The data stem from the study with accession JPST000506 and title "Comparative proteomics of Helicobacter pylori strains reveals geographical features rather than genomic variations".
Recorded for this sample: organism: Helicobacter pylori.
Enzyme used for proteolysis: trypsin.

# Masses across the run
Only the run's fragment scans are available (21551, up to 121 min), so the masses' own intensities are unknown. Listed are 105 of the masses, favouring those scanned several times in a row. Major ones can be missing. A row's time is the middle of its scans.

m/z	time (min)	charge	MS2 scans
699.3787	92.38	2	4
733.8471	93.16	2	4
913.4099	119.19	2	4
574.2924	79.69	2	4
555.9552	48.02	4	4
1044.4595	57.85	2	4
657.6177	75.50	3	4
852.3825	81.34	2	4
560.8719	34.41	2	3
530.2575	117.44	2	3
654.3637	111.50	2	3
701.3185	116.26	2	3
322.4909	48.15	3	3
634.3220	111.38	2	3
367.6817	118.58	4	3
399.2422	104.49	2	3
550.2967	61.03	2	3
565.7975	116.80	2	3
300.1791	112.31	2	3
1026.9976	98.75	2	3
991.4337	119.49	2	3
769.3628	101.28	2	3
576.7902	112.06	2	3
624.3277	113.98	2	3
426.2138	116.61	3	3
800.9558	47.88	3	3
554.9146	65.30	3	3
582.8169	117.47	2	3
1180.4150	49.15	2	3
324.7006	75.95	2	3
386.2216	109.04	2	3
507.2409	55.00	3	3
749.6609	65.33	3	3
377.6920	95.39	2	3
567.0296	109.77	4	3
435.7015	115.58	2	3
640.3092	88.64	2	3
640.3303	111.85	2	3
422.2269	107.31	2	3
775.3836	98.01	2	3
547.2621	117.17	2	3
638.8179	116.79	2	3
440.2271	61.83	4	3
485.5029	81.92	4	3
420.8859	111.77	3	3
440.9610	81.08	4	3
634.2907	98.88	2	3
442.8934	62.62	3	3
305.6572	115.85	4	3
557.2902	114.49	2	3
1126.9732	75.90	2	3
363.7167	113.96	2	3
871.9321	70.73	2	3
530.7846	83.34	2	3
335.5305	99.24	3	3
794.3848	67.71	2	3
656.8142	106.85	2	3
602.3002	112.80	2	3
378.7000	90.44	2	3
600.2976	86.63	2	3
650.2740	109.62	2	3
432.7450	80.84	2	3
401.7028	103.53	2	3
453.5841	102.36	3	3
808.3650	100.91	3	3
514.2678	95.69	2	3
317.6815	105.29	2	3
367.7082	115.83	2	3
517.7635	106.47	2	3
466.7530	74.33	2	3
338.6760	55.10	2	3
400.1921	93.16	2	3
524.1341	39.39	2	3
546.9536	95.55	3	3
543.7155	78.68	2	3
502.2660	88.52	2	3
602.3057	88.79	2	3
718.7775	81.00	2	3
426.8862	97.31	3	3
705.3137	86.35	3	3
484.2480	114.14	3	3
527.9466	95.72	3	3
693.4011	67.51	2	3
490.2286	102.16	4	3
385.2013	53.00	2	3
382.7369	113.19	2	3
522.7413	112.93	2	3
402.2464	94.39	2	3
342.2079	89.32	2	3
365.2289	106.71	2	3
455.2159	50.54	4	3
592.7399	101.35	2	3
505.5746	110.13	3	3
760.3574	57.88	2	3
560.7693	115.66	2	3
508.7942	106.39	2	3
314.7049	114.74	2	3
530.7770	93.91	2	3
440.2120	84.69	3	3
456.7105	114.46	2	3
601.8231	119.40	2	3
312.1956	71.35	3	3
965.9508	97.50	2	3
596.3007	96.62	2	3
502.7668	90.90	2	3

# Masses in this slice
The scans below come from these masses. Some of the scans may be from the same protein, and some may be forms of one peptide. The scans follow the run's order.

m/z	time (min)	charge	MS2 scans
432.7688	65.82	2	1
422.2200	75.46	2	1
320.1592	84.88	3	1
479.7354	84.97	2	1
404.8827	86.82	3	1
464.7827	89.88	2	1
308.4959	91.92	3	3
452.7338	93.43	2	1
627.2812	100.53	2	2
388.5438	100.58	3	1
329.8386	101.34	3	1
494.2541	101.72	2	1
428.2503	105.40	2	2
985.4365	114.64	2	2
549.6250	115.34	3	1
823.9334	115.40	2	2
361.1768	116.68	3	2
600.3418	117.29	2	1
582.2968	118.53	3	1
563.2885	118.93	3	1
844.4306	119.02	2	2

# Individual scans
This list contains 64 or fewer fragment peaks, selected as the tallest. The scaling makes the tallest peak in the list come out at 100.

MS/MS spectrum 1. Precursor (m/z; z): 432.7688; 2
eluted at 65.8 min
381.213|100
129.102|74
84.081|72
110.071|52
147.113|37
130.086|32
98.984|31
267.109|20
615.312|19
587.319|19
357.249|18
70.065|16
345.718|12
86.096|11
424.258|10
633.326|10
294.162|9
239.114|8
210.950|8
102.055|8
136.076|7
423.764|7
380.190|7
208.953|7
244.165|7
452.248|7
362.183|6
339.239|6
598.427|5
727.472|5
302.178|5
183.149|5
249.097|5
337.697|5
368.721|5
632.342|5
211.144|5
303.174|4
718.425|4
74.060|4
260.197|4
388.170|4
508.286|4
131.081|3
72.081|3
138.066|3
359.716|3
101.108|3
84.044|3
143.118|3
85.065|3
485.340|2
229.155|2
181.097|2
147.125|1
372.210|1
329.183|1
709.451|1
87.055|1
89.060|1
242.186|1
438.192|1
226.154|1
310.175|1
Ranking:
1. HEIKPLK - 0.99
Marked peaks: 147.113 [y1 +K], 260.197 [y2 +L], 357.249 [y3 +P], 485.340 [y4 +K], 598.427 [y5 +I], 727.472 [y6 +E], 267.109 [b2 +HE], 380.190 [b3 +I], 508.286 [b4 +K], 303.174 [b5^2 +P], 718.425 [b6 +L], 359.716 [b6^2], 129.102 [y1-H2O], 130.086 [y1-NH3], 242.186 [y2-H2O], 339.239 [y3-H2O], 249.097 [b2-H2O], 362.183 [b3-H2O], 239.114 [a2], 423.764 [parent-H2O^2], 424.258 [parent-NH3^2], 70.065 [imm P], 84.044 [imm E-H2O], 84.081 [imm K-NH3], 86.096 [imm L/I], 101.108 [imm K], 102.055 [imm E], 110.071 [imm H]

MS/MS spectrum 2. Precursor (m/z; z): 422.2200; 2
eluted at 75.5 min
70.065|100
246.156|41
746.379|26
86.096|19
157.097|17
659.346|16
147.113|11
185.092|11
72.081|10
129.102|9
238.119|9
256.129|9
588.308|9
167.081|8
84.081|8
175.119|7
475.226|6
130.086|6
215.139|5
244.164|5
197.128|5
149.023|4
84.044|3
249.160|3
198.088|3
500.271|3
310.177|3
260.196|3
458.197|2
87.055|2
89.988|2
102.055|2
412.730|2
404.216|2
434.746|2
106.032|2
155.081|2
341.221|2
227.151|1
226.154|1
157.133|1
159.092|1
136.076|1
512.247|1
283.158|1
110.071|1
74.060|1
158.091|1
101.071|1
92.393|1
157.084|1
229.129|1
Ranking:
1. PSAINDAR - 0.99
Marked peaks: 175.119 [y1 +R], 246.156 [y2 +A], 475.226 [y4 +ND], 238.119 [y4^2], 588.308 [y5 +I], 659.346 [y6 +A], 746.379 [y7 +S], 185.092 [b2 +PS], 256.129 [b3 +A], 158.091 [y1-NH3], 229.129 [y2-NH3], 458.197 [y4-NH3], 167.081 [b2-H2O], 157.097 [a2], 70.065 [imm P], 86.096 [imm L/I], 87.055 [imm N]

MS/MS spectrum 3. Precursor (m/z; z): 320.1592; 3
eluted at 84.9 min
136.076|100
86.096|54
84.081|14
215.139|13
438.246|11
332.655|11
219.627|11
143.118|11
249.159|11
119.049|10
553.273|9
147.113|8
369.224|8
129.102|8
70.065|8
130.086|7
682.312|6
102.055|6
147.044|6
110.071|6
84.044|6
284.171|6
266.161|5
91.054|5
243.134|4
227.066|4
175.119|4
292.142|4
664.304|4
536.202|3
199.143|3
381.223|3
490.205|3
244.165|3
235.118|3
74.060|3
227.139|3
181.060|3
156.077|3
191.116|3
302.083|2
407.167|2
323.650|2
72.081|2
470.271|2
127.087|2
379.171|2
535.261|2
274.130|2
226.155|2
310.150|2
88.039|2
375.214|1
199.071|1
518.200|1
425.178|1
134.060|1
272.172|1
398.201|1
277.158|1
Ranking:
1. YLEDGPHK - 0.99
Marked peaks: 147.113 [y1 +K], 74.060 [y1^2], 284.171 [y2 +H], 381.223 [y3 +P], 191.116 [y3^2], 438.246 [y4 +G], 219.627 [y4^2], 553.273 [y5 +D], 682.312 [y6 +E], 398.201 [y7^2 +L], 277.158 [b2 +YL], 129.102 [y1-H2O], 130.086 [y1-NH3], 266.161 [y2-H2O], 535.261 [y5-H2O], 664.304 [y6-H2O], 332.655 [y6-H2O^2], 249.159 [a2], 215.139 [internal LE-CO], 235.118 [internal PH], 243.134 [internal LE], 292.142 [internal GPH], 407.167 [internal DGPH], 70.065 [imm P], 84.044 [imm E-H2O], 84.081 [imm K-NH3], 86.096 [imm L/I], 88.039 [imm D], 102.055 [imm E], 110.071 [imm H], 136.076 [imm Y]

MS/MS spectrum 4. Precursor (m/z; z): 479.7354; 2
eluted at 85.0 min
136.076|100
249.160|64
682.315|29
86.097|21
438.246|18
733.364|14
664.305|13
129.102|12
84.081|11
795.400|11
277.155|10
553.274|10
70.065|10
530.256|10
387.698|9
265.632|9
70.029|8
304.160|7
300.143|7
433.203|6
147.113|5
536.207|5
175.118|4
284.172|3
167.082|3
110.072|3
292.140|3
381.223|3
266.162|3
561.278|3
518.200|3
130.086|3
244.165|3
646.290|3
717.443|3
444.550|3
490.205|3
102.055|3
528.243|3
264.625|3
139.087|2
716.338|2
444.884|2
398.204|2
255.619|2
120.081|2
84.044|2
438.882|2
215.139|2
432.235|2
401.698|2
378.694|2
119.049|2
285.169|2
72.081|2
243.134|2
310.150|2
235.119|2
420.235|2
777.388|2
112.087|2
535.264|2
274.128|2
The same neutral mass as scan 3, at another charge and at about the same time. The peaks in common include that scan's b2, y1, y2, y3, y4, y5, y6 and y7^2.
Ranking:
1. YLEDGPHK - 0.99
Marked peaks: 147.113 [y1 +K], 284.172 [y2 +H], 381.223 [y3 +P], 438.246 [y4 +G], 553.274 [y5 +D], 682.315 [y6 +E], 795.400 [y7 +L], 398.204 [y7^2], 277.155 [b2 +YL], 129.102 [y1-H2O], 130.086 [y1-NH3], 266.162 [y2-H2O], 420.235 [y4-H2O], 535.264 [y5-H2O], 664.305 [y6-H2O], 777.388 [y7-H2O], 249.160 [a2], 215.139 [internal LE-CO], 235.119 [internal PH], 243.134 [internal LE], 292.140 [internal GPH], 70.065 [imm P], 84.044 [imm E-H2O], 84.081 [imm K-NH3], 86.097 [imm L/I], 102.055 [imm E], 110.072 [imm H], 136.076 [imm Y]

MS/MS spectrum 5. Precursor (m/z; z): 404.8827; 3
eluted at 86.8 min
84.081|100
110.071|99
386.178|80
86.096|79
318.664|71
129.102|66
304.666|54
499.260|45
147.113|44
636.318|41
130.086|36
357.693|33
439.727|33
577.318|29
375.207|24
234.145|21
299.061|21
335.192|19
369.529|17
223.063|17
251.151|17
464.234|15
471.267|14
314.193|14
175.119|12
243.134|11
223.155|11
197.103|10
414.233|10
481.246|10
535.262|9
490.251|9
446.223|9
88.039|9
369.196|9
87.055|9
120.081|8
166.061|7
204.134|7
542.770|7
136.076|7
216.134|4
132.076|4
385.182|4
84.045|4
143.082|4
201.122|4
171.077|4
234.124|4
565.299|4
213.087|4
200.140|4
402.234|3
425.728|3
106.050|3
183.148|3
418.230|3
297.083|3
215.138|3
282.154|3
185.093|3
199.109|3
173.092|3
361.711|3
Ranking:
1. GRD(+57.02)IHLETSK - 0.50
2. (+57.02)-GRDIHLETSK - 0.20
Too few site-determining ions to place the modification firmly.
Marked peaks, taking the likeliest candidate: 147.113 [y1 +K], 234.145 [y2 +S], 335.192 [y3 +T], 464.234 [y4 +E], 577.318 [y5 +L], 357.693 [y6^2 +H], 414.233 [y7^2 +I], 386.178 [b3 +GRD(+57.02)], 499.260 [b4 +I], 636.318 [b5 +H], 318.664 [b5^2], 375.207 [b6^2 +L], 439.727 [b7^2 +E], 490.251 [b8^2 +T], 129.102 [y1-H2O], 130.086 [y1-NH3], 216.134 [y2-H2O], 446.223 [y4-H2O], 197.103 [b2-NH3], 481.246 [b4-H2O], 471.267 [a4], 215.138 [internal LE-CO], 223.155 [internal IH-CO], 243.134 [internal LE], 251.151 [internal IH], 84.045 [imm E-H2O], 84.081 [imm K-NH3], 86.096 [imm L/I], 110.071 [imm H]

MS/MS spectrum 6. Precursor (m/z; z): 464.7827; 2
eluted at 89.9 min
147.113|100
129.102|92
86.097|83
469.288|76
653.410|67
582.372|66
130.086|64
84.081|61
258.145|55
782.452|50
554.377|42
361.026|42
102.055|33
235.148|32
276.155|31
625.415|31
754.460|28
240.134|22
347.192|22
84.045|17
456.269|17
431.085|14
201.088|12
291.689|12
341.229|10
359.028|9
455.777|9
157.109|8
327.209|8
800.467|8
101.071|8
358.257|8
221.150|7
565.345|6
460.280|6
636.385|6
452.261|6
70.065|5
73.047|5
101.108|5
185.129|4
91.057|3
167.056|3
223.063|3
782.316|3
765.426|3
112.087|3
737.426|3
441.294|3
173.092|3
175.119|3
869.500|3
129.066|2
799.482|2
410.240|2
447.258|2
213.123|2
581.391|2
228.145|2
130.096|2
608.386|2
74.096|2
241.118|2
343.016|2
Ranking:
1. RAIQIAEK - 0.99
Marked peaks: 147.113 [y1 +K], 276.155 [y2 +E], 347.192 [y3 +A], 460.280 [y4 +I], 228.145 [b2 +RA], 341.229 [b3 +I], 469.288 [b4 +Q], 235.148 [b4^2], 582.372 [b5 +I], 291.689 [b5^2], 653.410 [b6 +A], 327.209 [b6^2], 782.452 [b7 +E], 129.102 [y1-H2O], 130.086 [y1-NH3], 258.145 [y2-H2O], 452.261 [b4-NH3], 565.345 [b5-NH3], 636.385 [b6-NH3], 765.426 [b7-NH3], 441.294 [a4], 554.377 [a5], 625.415 [a6], 754.460 [a7], 455.777 [parent-H2O^2], 456.269 [parent-NH3^2], 173.092 [internal AE-CO], 185.129 [internal AI], 201.088 [internal AE], 84.045 [imm E-H2O], 84.081 [imm K-NH3], 86.097 [imm L/I], 101.071 [imm Q], 101.108 [imm K], 102.055 [imm E], 112.087 [imm R-NH3]

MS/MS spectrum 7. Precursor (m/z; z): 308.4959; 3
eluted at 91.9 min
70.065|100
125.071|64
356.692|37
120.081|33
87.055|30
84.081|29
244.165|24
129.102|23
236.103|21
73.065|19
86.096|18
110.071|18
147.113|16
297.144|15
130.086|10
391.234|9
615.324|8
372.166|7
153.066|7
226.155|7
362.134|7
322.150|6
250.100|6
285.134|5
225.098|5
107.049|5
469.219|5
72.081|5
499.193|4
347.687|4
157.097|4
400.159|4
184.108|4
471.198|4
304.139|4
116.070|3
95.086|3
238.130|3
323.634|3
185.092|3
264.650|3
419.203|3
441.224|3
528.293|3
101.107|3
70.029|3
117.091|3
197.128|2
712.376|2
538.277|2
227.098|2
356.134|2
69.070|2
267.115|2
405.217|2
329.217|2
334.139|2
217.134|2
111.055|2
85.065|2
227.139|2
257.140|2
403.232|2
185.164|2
Ranking:
1. NPPSHFPK - 0.99
Marked peaks: 147.113 [y1 +K], 244.165 [y2 +P], 391.234 [y3 +F], 528.293 [y4 +H], 264.650 [y4^2], 615.324 [y5 +S], 712.376 [y6 +P], 356.692 [y6^2], 238.130 [y6^3], 405.217 [y7^2 +P], 129.102 [y1-H2O], 130.086 [y1-NH3], 226.155 [y2-H2O], 227.139 [y2-NH3], 347.687 [y6-H2O^2], 87.055 [a1], 184.108 [a2], 157.097 [internal PS-CO], 185.092 [internal PS], 225.098 [internal SH], 257.140 [internal HF-CO], 285.134 [internal HF], 304.139 [internal PSH-H2O], 322.150 [internal PSH], 372.166 [internal SHF], 419.203 [internal PPSH], 469.219 [internal PSHF], 70.065 [imm P], 84.081 [imm K-NH3], 101.107 [imm K], 110.071 [imm H], 120.081 [imm F]

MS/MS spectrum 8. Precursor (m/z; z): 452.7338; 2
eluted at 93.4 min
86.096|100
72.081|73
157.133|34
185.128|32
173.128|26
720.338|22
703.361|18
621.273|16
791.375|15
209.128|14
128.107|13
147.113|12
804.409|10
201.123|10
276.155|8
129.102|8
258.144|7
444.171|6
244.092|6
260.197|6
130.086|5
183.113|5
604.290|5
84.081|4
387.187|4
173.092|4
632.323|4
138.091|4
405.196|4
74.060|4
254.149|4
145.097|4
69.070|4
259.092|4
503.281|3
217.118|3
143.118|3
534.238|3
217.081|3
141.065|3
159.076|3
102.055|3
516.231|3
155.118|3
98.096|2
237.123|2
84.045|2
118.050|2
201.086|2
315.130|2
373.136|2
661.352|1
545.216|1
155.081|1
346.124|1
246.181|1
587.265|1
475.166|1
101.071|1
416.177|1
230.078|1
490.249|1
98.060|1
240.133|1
Ranking:
1. IAVSEEEK - 0.99
Marked peaks: 147.113 [y1 +K], 276.155 [y2 +E], 405.196 [y3 +E], 534.238 [y4 +E], 621.273 [y5 +S], 720.338 [y6 +V], 791.375 [y7 +A], 185.128 [b2 +IA], 129.102 [y1-H2O], 130.086 [y1-NH3], 258.144 [y2-H2O], 387.187 [y3-H2O], 516.231 [y4-H2O], 157.133 [a2], 217.081 [internal SE], 259.092 [internal EE], 346.124 [internal SEE], 475.166 [internal SEEE], 72.081 [imm V], 84.045 [imm E-H2O], 84.081 [imm K-NH3], 86.096 [imm L/I], 102.055 [imm E]

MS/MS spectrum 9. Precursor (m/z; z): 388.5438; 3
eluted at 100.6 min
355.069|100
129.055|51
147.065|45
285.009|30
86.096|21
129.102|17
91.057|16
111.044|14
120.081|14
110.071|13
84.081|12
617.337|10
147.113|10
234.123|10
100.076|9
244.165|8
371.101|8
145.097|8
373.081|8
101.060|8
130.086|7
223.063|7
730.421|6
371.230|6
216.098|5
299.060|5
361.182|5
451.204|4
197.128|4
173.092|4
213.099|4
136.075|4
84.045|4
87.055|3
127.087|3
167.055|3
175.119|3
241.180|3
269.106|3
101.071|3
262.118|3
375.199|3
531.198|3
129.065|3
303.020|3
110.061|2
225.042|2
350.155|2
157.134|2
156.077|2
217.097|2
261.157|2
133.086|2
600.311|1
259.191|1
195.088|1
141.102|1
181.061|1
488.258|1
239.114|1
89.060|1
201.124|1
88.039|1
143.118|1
Ranking:
1. ATNFLGK(+57.02)NNK - 0.75
Marked peaks: 147.113 [y1 +K], 261.157 [y2 +N], 375.199 [y3 +N], 617.337 [y5 +GK(+57.02)], 730.421 [y6 +L], 173.092 [b2 +AT], 129.102 [y1-H2O], 130.086 [y1-NH3], 600.311 [y5-NH3], 145.097 [a2], 84.081 [imm K-NH3], 86.096 [imm L/I], 87.055 [imm N], 120.081 [imm F]

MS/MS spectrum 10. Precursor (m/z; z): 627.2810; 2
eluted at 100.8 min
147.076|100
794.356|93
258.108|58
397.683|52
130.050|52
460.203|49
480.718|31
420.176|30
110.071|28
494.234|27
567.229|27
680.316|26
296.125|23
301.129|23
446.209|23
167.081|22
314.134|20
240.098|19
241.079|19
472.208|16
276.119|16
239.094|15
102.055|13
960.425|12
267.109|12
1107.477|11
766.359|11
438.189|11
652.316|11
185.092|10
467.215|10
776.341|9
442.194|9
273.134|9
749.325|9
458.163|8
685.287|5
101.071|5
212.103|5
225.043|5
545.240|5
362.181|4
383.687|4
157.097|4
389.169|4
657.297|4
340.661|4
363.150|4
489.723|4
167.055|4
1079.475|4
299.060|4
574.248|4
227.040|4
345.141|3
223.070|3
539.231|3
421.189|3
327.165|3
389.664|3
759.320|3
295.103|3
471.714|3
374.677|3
Ranking:
1. HYHELNPSEQ - 0.99
Marked peaks: 147.076 [y1 +Q], 276.119 [y2 +E], 363.150 [y3 +S], 460.203 [y4 +P], 574.248 [y5 +N], 301.129 [b2 +HY], 438.189 [b3 +H], 567.229 [b4 +E], 680.316 [b5 +L], 340.661 [b5^2], 794.356 [b6 +N], 397.683 [b6^2], 446.209 [b7^2 +P], 489.723 [b8^2 +S], 1107.477 [b9 +E], 130.050 [y1-NH3], 258.108 [y2-H2O], 345.141 [y3-H2O], 442.194 [y4-H2O], 420.176 [b3-H2O], 776.341 [b6-H2O], 389.169 [b6-NH3^2], 960.425 [b8-H2O], 480.718 [b8-H2O^2], 545.240 [b9-H2O^2], 273.134 [a2], 652.316 [a5], 766.359 [a6], 157.097 [internal PS-CO], 167.081 [internal PS-H2O], 185.092 [internal PS], 212.103 [internal NP], 267.109 [internal HE], 296.125 [internal PSE-H2O], 314.134 [internal PSE], 494.234 [internal HELN], 101.071 [imm Q], 102.055 [imm E], 110.071 [imm H]

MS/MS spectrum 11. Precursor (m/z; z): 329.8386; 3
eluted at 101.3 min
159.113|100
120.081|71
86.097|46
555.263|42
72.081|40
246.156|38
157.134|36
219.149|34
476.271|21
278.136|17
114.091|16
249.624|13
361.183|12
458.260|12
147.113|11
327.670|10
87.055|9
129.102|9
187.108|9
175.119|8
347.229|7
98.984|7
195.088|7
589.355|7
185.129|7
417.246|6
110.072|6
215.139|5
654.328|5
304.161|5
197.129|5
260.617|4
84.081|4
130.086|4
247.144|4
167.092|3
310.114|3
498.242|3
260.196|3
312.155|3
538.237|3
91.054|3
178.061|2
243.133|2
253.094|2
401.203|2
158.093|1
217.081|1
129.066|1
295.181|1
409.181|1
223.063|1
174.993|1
Ranking:
1. SVFVGHDAR - 0.99
Marked peaks: 175.119 [y1 +R], 246.156 [y2 +A], 361.183 [y3 +D], 498.242 [y4 +H], 249.624 [y4^2], 555.263 [y5 +G], 278.136 [y5^2], 654.328 [y6 +V], 327.670 [y6^2], 401.203 [y7^2 +F], 187.108 [b2 +SV], 158.093 [y1-NH3], 538.237 [y5-NH3], 159.113 [a2], 167.092 [internal GH-CO], 195.088 [internal GH], 219.149 [internal VF-CO], 247.144 [internal VF], 253.094 [internal HD], 310.114 [internal GHD], 409.181 [internal VGHD], 72.081 [imm V], 110.072 [imm H], 120.081 [imm F]

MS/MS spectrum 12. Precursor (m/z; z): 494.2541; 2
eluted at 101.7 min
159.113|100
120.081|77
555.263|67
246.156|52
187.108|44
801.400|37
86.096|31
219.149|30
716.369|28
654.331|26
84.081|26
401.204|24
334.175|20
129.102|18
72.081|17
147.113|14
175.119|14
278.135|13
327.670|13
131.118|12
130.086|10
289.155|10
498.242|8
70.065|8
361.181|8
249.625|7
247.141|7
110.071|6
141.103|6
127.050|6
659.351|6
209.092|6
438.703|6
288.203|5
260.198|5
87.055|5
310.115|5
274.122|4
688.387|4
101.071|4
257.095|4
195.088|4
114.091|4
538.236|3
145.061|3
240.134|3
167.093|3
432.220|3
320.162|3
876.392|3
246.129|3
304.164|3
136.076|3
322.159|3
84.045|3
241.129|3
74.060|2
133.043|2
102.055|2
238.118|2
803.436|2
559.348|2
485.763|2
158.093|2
The same neutral mass as scan 11, at another charge and at about the same time. The peaks in common include that scan's y3, y4, y4^2, y5, y5^2, y6, y6^2 and y7^2.
Ranking:
1. SVFVGHDAR - 0.99
Marked peaks: 175.119 [y1 +R], 246.156 [y2 +A], 361.181 [y3 +D], 498.242 [y4 +H], 249.625 [y4^2], 555.263 [y5 +G], 278.135 [y5^2], 654.331 [y6 +V], 327.670 [y6^2], 801.400 [y7 +F], 401.204 [y7^2], 187.108 [b2 +SV], 334.175 [b3 +F], 158.093 [y1-NH3], 538.236 [y5-NH3], 159.113 [a2], 167.093 [internal GH-CO], 195.088 [internal GH], 304.164 [internal FVG], 310.115 [internal GHD], 72.081 [imm V], 110.071 [imm H], 120.081 [imm F]

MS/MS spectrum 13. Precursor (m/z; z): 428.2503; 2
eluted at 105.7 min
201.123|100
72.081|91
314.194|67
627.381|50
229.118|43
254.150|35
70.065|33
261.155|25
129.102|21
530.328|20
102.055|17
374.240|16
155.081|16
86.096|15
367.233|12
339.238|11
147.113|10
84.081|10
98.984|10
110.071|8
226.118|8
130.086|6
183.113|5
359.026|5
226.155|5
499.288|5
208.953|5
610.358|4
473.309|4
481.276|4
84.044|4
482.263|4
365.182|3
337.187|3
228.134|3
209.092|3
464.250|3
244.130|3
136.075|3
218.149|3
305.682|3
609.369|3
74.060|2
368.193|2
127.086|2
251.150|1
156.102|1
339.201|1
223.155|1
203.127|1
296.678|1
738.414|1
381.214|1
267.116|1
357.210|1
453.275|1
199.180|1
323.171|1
Ranking:
1. VEPGVINK - 0.99
Marked peaks: 147.113 [y1 +K], 261.155 [y2 +N], 374.240 [y3 +I], 473.309 [y4 +V], 530.328 [y5 +G], 627.381 [y6 +P], 314.194 [y6^2], 229.118 [b2 +VE], 482.263 [b5 +PGV], 129.102 [y1-H2O], 130.086 [y1-NH3], 244.130 [y2-NH3], 357.210 [y3-NH3], 610.358 [y6-NH3], 305.682 [y6-NH3^2], 738.414 [y7-H2O], 365.182 [b4-H2O], 464.250 [b5-H2O], 201.123 [a2], 127.086 [internal PG-CO], 155.081 [internal PG], 228.134 [internal IN], 254.150 [internal PGV], 367.233 [internal PGVI], 481.276 [internal PGVIN], 70.065 [imm P], 72.081 [imm V], 84.044 [imm E-H2O], 84.081 [imm K-NH3], 86.096 [imm L/I], 102.055 [imm E]

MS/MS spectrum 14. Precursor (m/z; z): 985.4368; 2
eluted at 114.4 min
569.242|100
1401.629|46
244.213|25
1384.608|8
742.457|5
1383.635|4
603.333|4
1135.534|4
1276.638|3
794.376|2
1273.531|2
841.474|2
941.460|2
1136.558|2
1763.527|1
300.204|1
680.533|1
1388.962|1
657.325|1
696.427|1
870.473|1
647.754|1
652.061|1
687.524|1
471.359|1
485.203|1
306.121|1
Ranking: no reliable match

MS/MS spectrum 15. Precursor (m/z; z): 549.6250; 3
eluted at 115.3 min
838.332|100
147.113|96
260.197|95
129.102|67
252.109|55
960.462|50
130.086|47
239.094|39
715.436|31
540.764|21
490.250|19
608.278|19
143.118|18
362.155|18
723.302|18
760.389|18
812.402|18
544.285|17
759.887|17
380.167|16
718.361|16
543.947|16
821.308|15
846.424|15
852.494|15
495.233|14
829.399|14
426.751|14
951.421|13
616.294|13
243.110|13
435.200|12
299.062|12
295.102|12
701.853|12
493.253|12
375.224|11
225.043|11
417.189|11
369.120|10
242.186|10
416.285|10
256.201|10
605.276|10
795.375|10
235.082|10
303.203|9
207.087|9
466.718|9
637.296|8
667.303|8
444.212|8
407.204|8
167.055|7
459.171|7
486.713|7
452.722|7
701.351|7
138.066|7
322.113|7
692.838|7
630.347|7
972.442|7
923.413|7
Ranking:
1. KGSDHAAQHGIELGVK - 0.99
Marked peaks: 147.113 [y1 +K], 303.203 [y3 +GV], 416.285 [y4 +L], 715.436 [y7 +GIE], 852.494 [y8 +H], 426.751 [y8^2], 630.347 [y12^2], 759.887 [y15^2 +GSD], 795.375 [b8], 466.718 [b9^2 +H], 495.233 [b10^2 +G], 616.294 [b12^2 +IE], 701.351 [b14^2 +LG], 129.102 [y1-H2O], 130.086 [y1-NH3], 486.713 [b10-NH3^2], 692.838 [b14-NH3^2], 543.947 [parent-NH3^3], 544.285 [parent-NH3^3+i], 701.853 [b14^2+i], 760.389 [y15^2+i]
Probably mixed in: HNQLDDDIK (2+), giving 252.109 [b2], 260.197 [y2], 375.224 [y3], 380.167 [b3], 490.250 [y4], 493.253 [b4], 605.276 [y5], 608.278 [b5], 718.361 [y6], 723.302 [b6], 838.332 [b7], 846.424 [y7], 951.421 [b8], 960.462 [y8]

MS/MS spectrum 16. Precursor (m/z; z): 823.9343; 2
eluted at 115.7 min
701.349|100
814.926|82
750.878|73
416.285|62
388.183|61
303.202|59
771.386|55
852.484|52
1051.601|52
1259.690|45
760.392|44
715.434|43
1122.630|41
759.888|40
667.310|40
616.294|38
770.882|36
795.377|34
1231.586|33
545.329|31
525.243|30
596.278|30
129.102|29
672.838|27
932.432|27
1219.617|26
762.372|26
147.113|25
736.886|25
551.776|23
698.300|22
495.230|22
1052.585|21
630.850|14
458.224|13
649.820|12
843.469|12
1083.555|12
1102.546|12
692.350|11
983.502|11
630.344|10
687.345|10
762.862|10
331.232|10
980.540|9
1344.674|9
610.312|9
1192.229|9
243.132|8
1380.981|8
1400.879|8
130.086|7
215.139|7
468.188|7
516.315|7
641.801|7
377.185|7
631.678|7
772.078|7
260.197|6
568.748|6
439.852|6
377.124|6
Same neutral mass as scan 15, in a different charge state and at about the same time. Shared peaks include that scan's b14^2, y1, y3, y4, y7, y8, y12^2 and y15^2.
Ranking:
1. KGSDHAAQHGIELGVK - 0.99
Marked peaks: 147.113 [y1 +K], 303.202 [y3 +GV], 416.285 [y4 +L], 545.329 [y5 +E], 715.434 [y7 +GI], 852.484 [y8 +H], 980.540 [y9 +Q], 1051.601 [y10 +A], 1122.630 [y11 +A], 1259.690 [y12 +H], 630.344 [y12^2], 759.888 [y15^2 +GSD], 388.183 [b4], 525.243 [b5 +H], 596.278 [b6 +A], 667.310 [b7 +A], 795.377 [b8 +Q], 932.432 [b9 +H], 495.230 [b10^2 +G], 1102.546 [b11 +I], 551.776 [b11^2], 1231.586 [b12 +E], 616.294 [b12^2], 1344.674 [b13 +L], 672.838 [b13^2], 701.349 [b14^2 +G], 750.878 [b15^2 +V], 129.102 [y1-H2O], 130.086 [y1-NH3], 692.350 [b14-H2O^2], 814.926 [parent-H2O^2], 215.139 [internal IE-CO], 243.132 [internal IE], 630.850 [y12^2+i], 760.392 [y15^2+i]

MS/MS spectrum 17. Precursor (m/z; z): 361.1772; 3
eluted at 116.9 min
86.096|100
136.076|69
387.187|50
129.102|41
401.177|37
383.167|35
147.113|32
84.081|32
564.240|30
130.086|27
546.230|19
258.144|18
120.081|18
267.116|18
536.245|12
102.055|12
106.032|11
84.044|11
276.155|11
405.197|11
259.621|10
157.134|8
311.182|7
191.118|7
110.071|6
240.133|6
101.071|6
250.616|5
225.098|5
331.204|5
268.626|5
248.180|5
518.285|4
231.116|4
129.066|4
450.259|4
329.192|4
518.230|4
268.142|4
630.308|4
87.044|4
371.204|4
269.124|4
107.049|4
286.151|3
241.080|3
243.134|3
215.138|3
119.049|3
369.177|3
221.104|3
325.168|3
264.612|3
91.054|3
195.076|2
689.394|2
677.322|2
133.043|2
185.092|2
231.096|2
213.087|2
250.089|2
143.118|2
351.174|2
Ranking:
1. ERDYLEEK - 0.99
Marked peaks: 147.113 [y1 +K], 276.155 [y2 +E], 405.197 [y3 +E], 518.285 [y4 +L], 286.151 [b2 +ER], 401.177 [b3 +D], 564.240 [b4 +Y], 677.322 [b5 +L], 129.102 [y1-H2O], 130.086 [y1-NH3], 258.144 [y2-H2O], 387.187 [y3-H2O], 268.142 [b2-H2O], 269.124 [b2-NH3], 383.167 [b3-H2O], 546.230 [b4-H2O], 102.055 [a1], 536.245 [a4], 215.138 [internal LE-CO], 243.134 [internal LE], 84.044 [imm E-H2O], 84.081 [imm K-NH3], 86.096 [imm L/I], 136.076 [imm Y]

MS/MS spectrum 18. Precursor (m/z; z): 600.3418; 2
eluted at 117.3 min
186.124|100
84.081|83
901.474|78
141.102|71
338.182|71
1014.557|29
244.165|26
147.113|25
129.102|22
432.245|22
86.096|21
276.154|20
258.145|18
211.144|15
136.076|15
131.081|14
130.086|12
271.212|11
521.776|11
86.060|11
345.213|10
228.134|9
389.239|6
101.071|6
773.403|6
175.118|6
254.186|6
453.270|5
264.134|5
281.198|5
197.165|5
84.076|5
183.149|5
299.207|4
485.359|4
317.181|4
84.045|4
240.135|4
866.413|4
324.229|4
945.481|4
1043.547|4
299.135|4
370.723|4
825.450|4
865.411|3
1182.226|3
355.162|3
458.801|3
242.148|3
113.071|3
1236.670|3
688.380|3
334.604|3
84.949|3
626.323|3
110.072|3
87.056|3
Ranking:
1. (+57.02)-KIGANNIGVEK - 0.55
2. K(+57.02)IGANNIGVEK - 0.35
Too few site-determining ions to place the modification firmly.
Marked peaks, taking the likeliest candidate: 147.113 [y1 +K], 276.154 [y2 +E], 432.245 [y4 +GV], 901.474 [y9], 1014.557 [y10 +I], 186.124 [b1 +(+57.02)-K], 299.207 [b2 +I], 825.450 [b8], 129.102 [y1-H2O], 130.086 [y1-NH3], 258.145 [y2-H2O], 281.198 [b2-H2O], 271.212 [a2], 228.134 [internal NI], 242.148 [internal IGA], 84.045 [imm E-H2O], 84.081 [imm K-NH3], 86.096 [imm L/I], 87.056 [imm N]

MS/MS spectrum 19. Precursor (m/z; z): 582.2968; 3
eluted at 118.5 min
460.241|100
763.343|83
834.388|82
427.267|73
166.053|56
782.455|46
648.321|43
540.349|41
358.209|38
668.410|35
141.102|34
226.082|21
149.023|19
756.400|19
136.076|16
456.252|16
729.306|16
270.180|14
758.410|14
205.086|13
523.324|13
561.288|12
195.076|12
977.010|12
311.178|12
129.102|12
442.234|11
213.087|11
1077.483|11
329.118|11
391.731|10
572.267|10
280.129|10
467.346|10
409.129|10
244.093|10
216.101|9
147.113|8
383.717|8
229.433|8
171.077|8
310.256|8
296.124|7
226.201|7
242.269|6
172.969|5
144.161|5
Ranking:
1. (+57.02)-KQILQNEADSTPSEK - 0.70
Marked peaks: 147.113 [y1 +K], 460.241 [y4 +PSE], 561.288 [y5 +T], 648.321 [y6 +S], 763.343 [y7 +D], 834.388 [y8 +A], 1077.483 [y10 +NE], 427.267 [b3 +(+57.02)-KQI], 540.349 [b4 +L], 668.410 [b5 +Q], 782.455 [b6 +N], 391.731 [b6^2], 456.252 [b7^2 +E], 129.102 [y1-H2O], 442.234 [y4-H2O], 523.324 [b4-NH3], 226.082 [internal NE-H2O], 244.093 [internal NE]

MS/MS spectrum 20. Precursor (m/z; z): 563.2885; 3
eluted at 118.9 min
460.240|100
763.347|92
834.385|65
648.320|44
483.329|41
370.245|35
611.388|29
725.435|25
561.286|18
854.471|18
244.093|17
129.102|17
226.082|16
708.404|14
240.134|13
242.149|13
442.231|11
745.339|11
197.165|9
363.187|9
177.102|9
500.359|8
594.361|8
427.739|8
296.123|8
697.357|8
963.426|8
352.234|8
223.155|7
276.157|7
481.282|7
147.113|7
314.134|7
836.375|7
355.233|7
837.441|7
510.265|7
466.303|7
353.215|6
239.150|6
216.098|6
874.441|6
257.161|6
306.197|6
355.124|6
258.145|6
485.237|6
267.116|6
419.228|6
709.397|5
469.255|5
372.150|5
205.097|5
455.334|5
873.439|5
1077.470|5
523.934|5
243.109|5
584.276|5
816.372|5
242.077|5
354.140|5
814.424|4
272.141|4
Ranking:
1. KQILQNEADSTPSEK - 0.99
Marked peaks: 147.113 [y1 +K], 276.157 [y2 +E], 363.187 [y3 +S], 460.240 [y4 +P], 561.286 [y5 +T], 648.320 [y6 +S], 763.347 [y7 +D], 834.385 [y8 +A], 963.426 [y9 +E], 1077.470 [y10 +N], 257.161 [b2 +KQ], 370.245 [b3 +I], 483.329 [b4 +L], 611.388 [b5 +Q], 306.197 [b5^2], 725.435 [b6 +N], 854.471 [b7 +E], 427.739 [b7^2], 129.102 [y1-H2O], 258.145 [y2-H2O], 442.231 [y4-H2O], 272.141 [y5-H2O^2], 745.339 [y7-H2O], 816.372 [y8-H2O], 239.150 [b2-H2O], 240.134 [b2-NH3], 352.234 [b3-H2O], 353.215 [b3-NH3], 466.303 [b4-NH3], 594.361 [b5-NH3], 708.404 [b6-NH3], 837.441 [b7-NH3], 419.228 [b7-NH3^2], 455.334 [a4], 216.098 [internal NE-CO], 226.082 [internal NE-H2O], 242.149 [internal QI], 243.109 [internal QN], 244.093 [internal NE], 296.123 [internal PSE-H2O], 314.134 [internal PSE], 354.140 [internal QNE-H2O], 355.233 [internal QIL], 372.150 [internal QNE], 485.237 [internal LQNE]

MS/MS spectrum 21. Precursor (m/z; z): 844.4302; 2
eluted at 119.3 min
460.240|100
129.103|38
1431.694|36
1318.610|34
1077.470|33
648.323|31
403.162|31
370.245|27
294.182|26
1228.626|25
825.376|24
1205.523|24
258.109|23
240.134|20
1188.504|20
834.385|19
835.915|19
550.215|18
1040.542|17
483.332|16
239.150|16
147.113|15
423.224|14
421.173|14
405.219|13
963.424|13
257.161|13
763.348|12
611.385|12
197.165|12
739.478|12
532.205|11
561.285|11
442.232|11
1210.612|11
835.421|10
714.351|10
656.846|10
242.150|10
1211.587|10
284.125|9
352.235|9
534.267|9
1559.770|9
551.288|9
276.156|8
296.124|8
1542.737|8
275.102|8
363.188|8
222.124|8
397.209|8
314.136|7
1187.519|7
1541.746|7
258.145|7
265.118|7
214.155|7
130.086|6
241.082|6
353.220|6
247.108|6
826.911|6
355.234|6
The same neutral mass as scan 20, at another charge and at about the same time. Shared peaks include that scan's y3, y4, y5, y6, y7, y8, y9 and y10.
Ranking:
1. KQILQNEADSTPSEK - 0.99
Marked peaks: 147.113 [y1 +K], 276.156 [y2 +E], 363.188 [y3 +S], 460.240 [y4 +P], 561.285 [y5 +T], 648.323 [y6 +S], 763.348 [y7 +D], 834.385 [y8 +A], 963.424 [y9 +E], 1077.470 [y10 +N], 1205.523 [y11 +Q], 1318.610 [y12 +L], 1431.694 [y13 +I], 1559.770 [y14 +Q], 257.161 [b2 +KQ], 370.245 [b3 +I], 483.332 [b4 +L], 611.385 [b5 +Q], 1040.542 [b9], 1228.626 [b11 +ST], 1541.746 [b14 +PSE], 129.103 [y1-H2O], 130.086 [y1-NH3], 258.145 [y2-H2O], 442.232 [y4-H2O], 1187.519 [y11-H2O], 1188.504 [y11-NH3], 1542.737 [y14-NH3], 239.150 [b2-H2O], 240.134 [b2-NH3], 352.235 [b3-H2O], 353.220 [b3-NH3], 1210.612 [b11-H2O], 1211.587 [b11-NH3], 835.421 [parent-H2O^2], 835.915 [parent-NH3^2], 214.155 [internal QI-CO], 242.150 [internal QI], 296.124 [internal PSE-H2O], 314.136 [internal PSE], 355.234 [internal QIL]

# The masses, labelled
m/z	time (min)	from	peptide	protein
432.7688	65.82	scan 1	HEIKPLK	Phospho-sugar mutase (A0A4Y4WRS3)
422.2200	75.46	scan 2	PSAINDAR	a variant or close relative of babB
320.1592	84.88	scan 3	YLEDGPHK	a variant or close relative of lon
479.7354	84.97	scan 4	YLEDGPHK	a variant or close relative of lon
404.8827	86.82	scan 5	GRD(+57.02)IHLETSK (uncertain)	polA, if the peptide is right
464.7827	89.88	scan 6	RAIQIAEK	ispH
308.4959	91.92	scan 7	NPPSHFPK	Phospho-sugar mutase (A0A4Y4WRS3)
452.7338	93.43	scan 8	IAVSEEEK	Phospho-sugar mutase (A0A4Y4WRS3)
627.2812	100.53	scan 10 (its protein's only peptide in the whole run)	HYHELNPSEQ	plsC (rests on one peptide)
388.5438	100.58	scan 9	ATNFLGK(+57.02)NNK (uncertain)	babB, if the peptide is right
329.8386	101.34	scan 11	SVFVGHDAR	Phospho-sugar mutase (A0A4Y4WRS3)
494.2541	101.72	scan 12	SVFVGHDAR	Phospho-sugar mutase (A0A4Y4WRS3)
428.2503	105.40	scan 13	VEPGVINK	glcD
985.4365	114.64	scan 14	unknown	-
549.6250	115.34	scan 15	KGSDHAAQHGIELGVK	babB
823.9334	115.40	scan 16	KGSDHAAQHGIELGVK	babB
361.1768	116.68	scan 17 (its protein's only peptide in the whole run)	ERDYLEEK	Helix-turn-helix domain-containing protein (A0A0B2EQD5) (rests on one peptide)
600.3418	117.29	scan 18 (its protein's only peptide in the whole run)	(+57.02)-KIGANNIGVEK (site uncertain)	rplS (rests on one peptide)
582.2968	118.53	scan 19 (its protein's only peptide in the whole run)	(+57.02)-KQILQNEADSTPSEK (uncertain)	HP_0135, if the peptide is right (rests on one peptide)
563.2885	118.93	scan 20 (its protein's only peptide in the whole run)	KQILQNEADSTPSEK	HP_0135 (rests on one peptide)
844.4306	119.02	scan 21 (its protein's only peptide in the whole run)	KQILQNEADSTPSEK	HP_0135 (rests on one peptide)

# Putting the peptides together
- Scans 1, 7, 8, 11 and 12: 4 peptides of Phospho-sugar mutase (B0X69_08465, A0A4Y4WRS3). These scans cover residues 41-49, 138-144, 376-383 and 396-403 of its 459 residues.
- Scans 2, 15 and 16: 2 peptides of Adhesin-binding fucosylated histo-blood group antigen (babB, Q7WV74) or of its close relatives. Scan 9 may belong here too.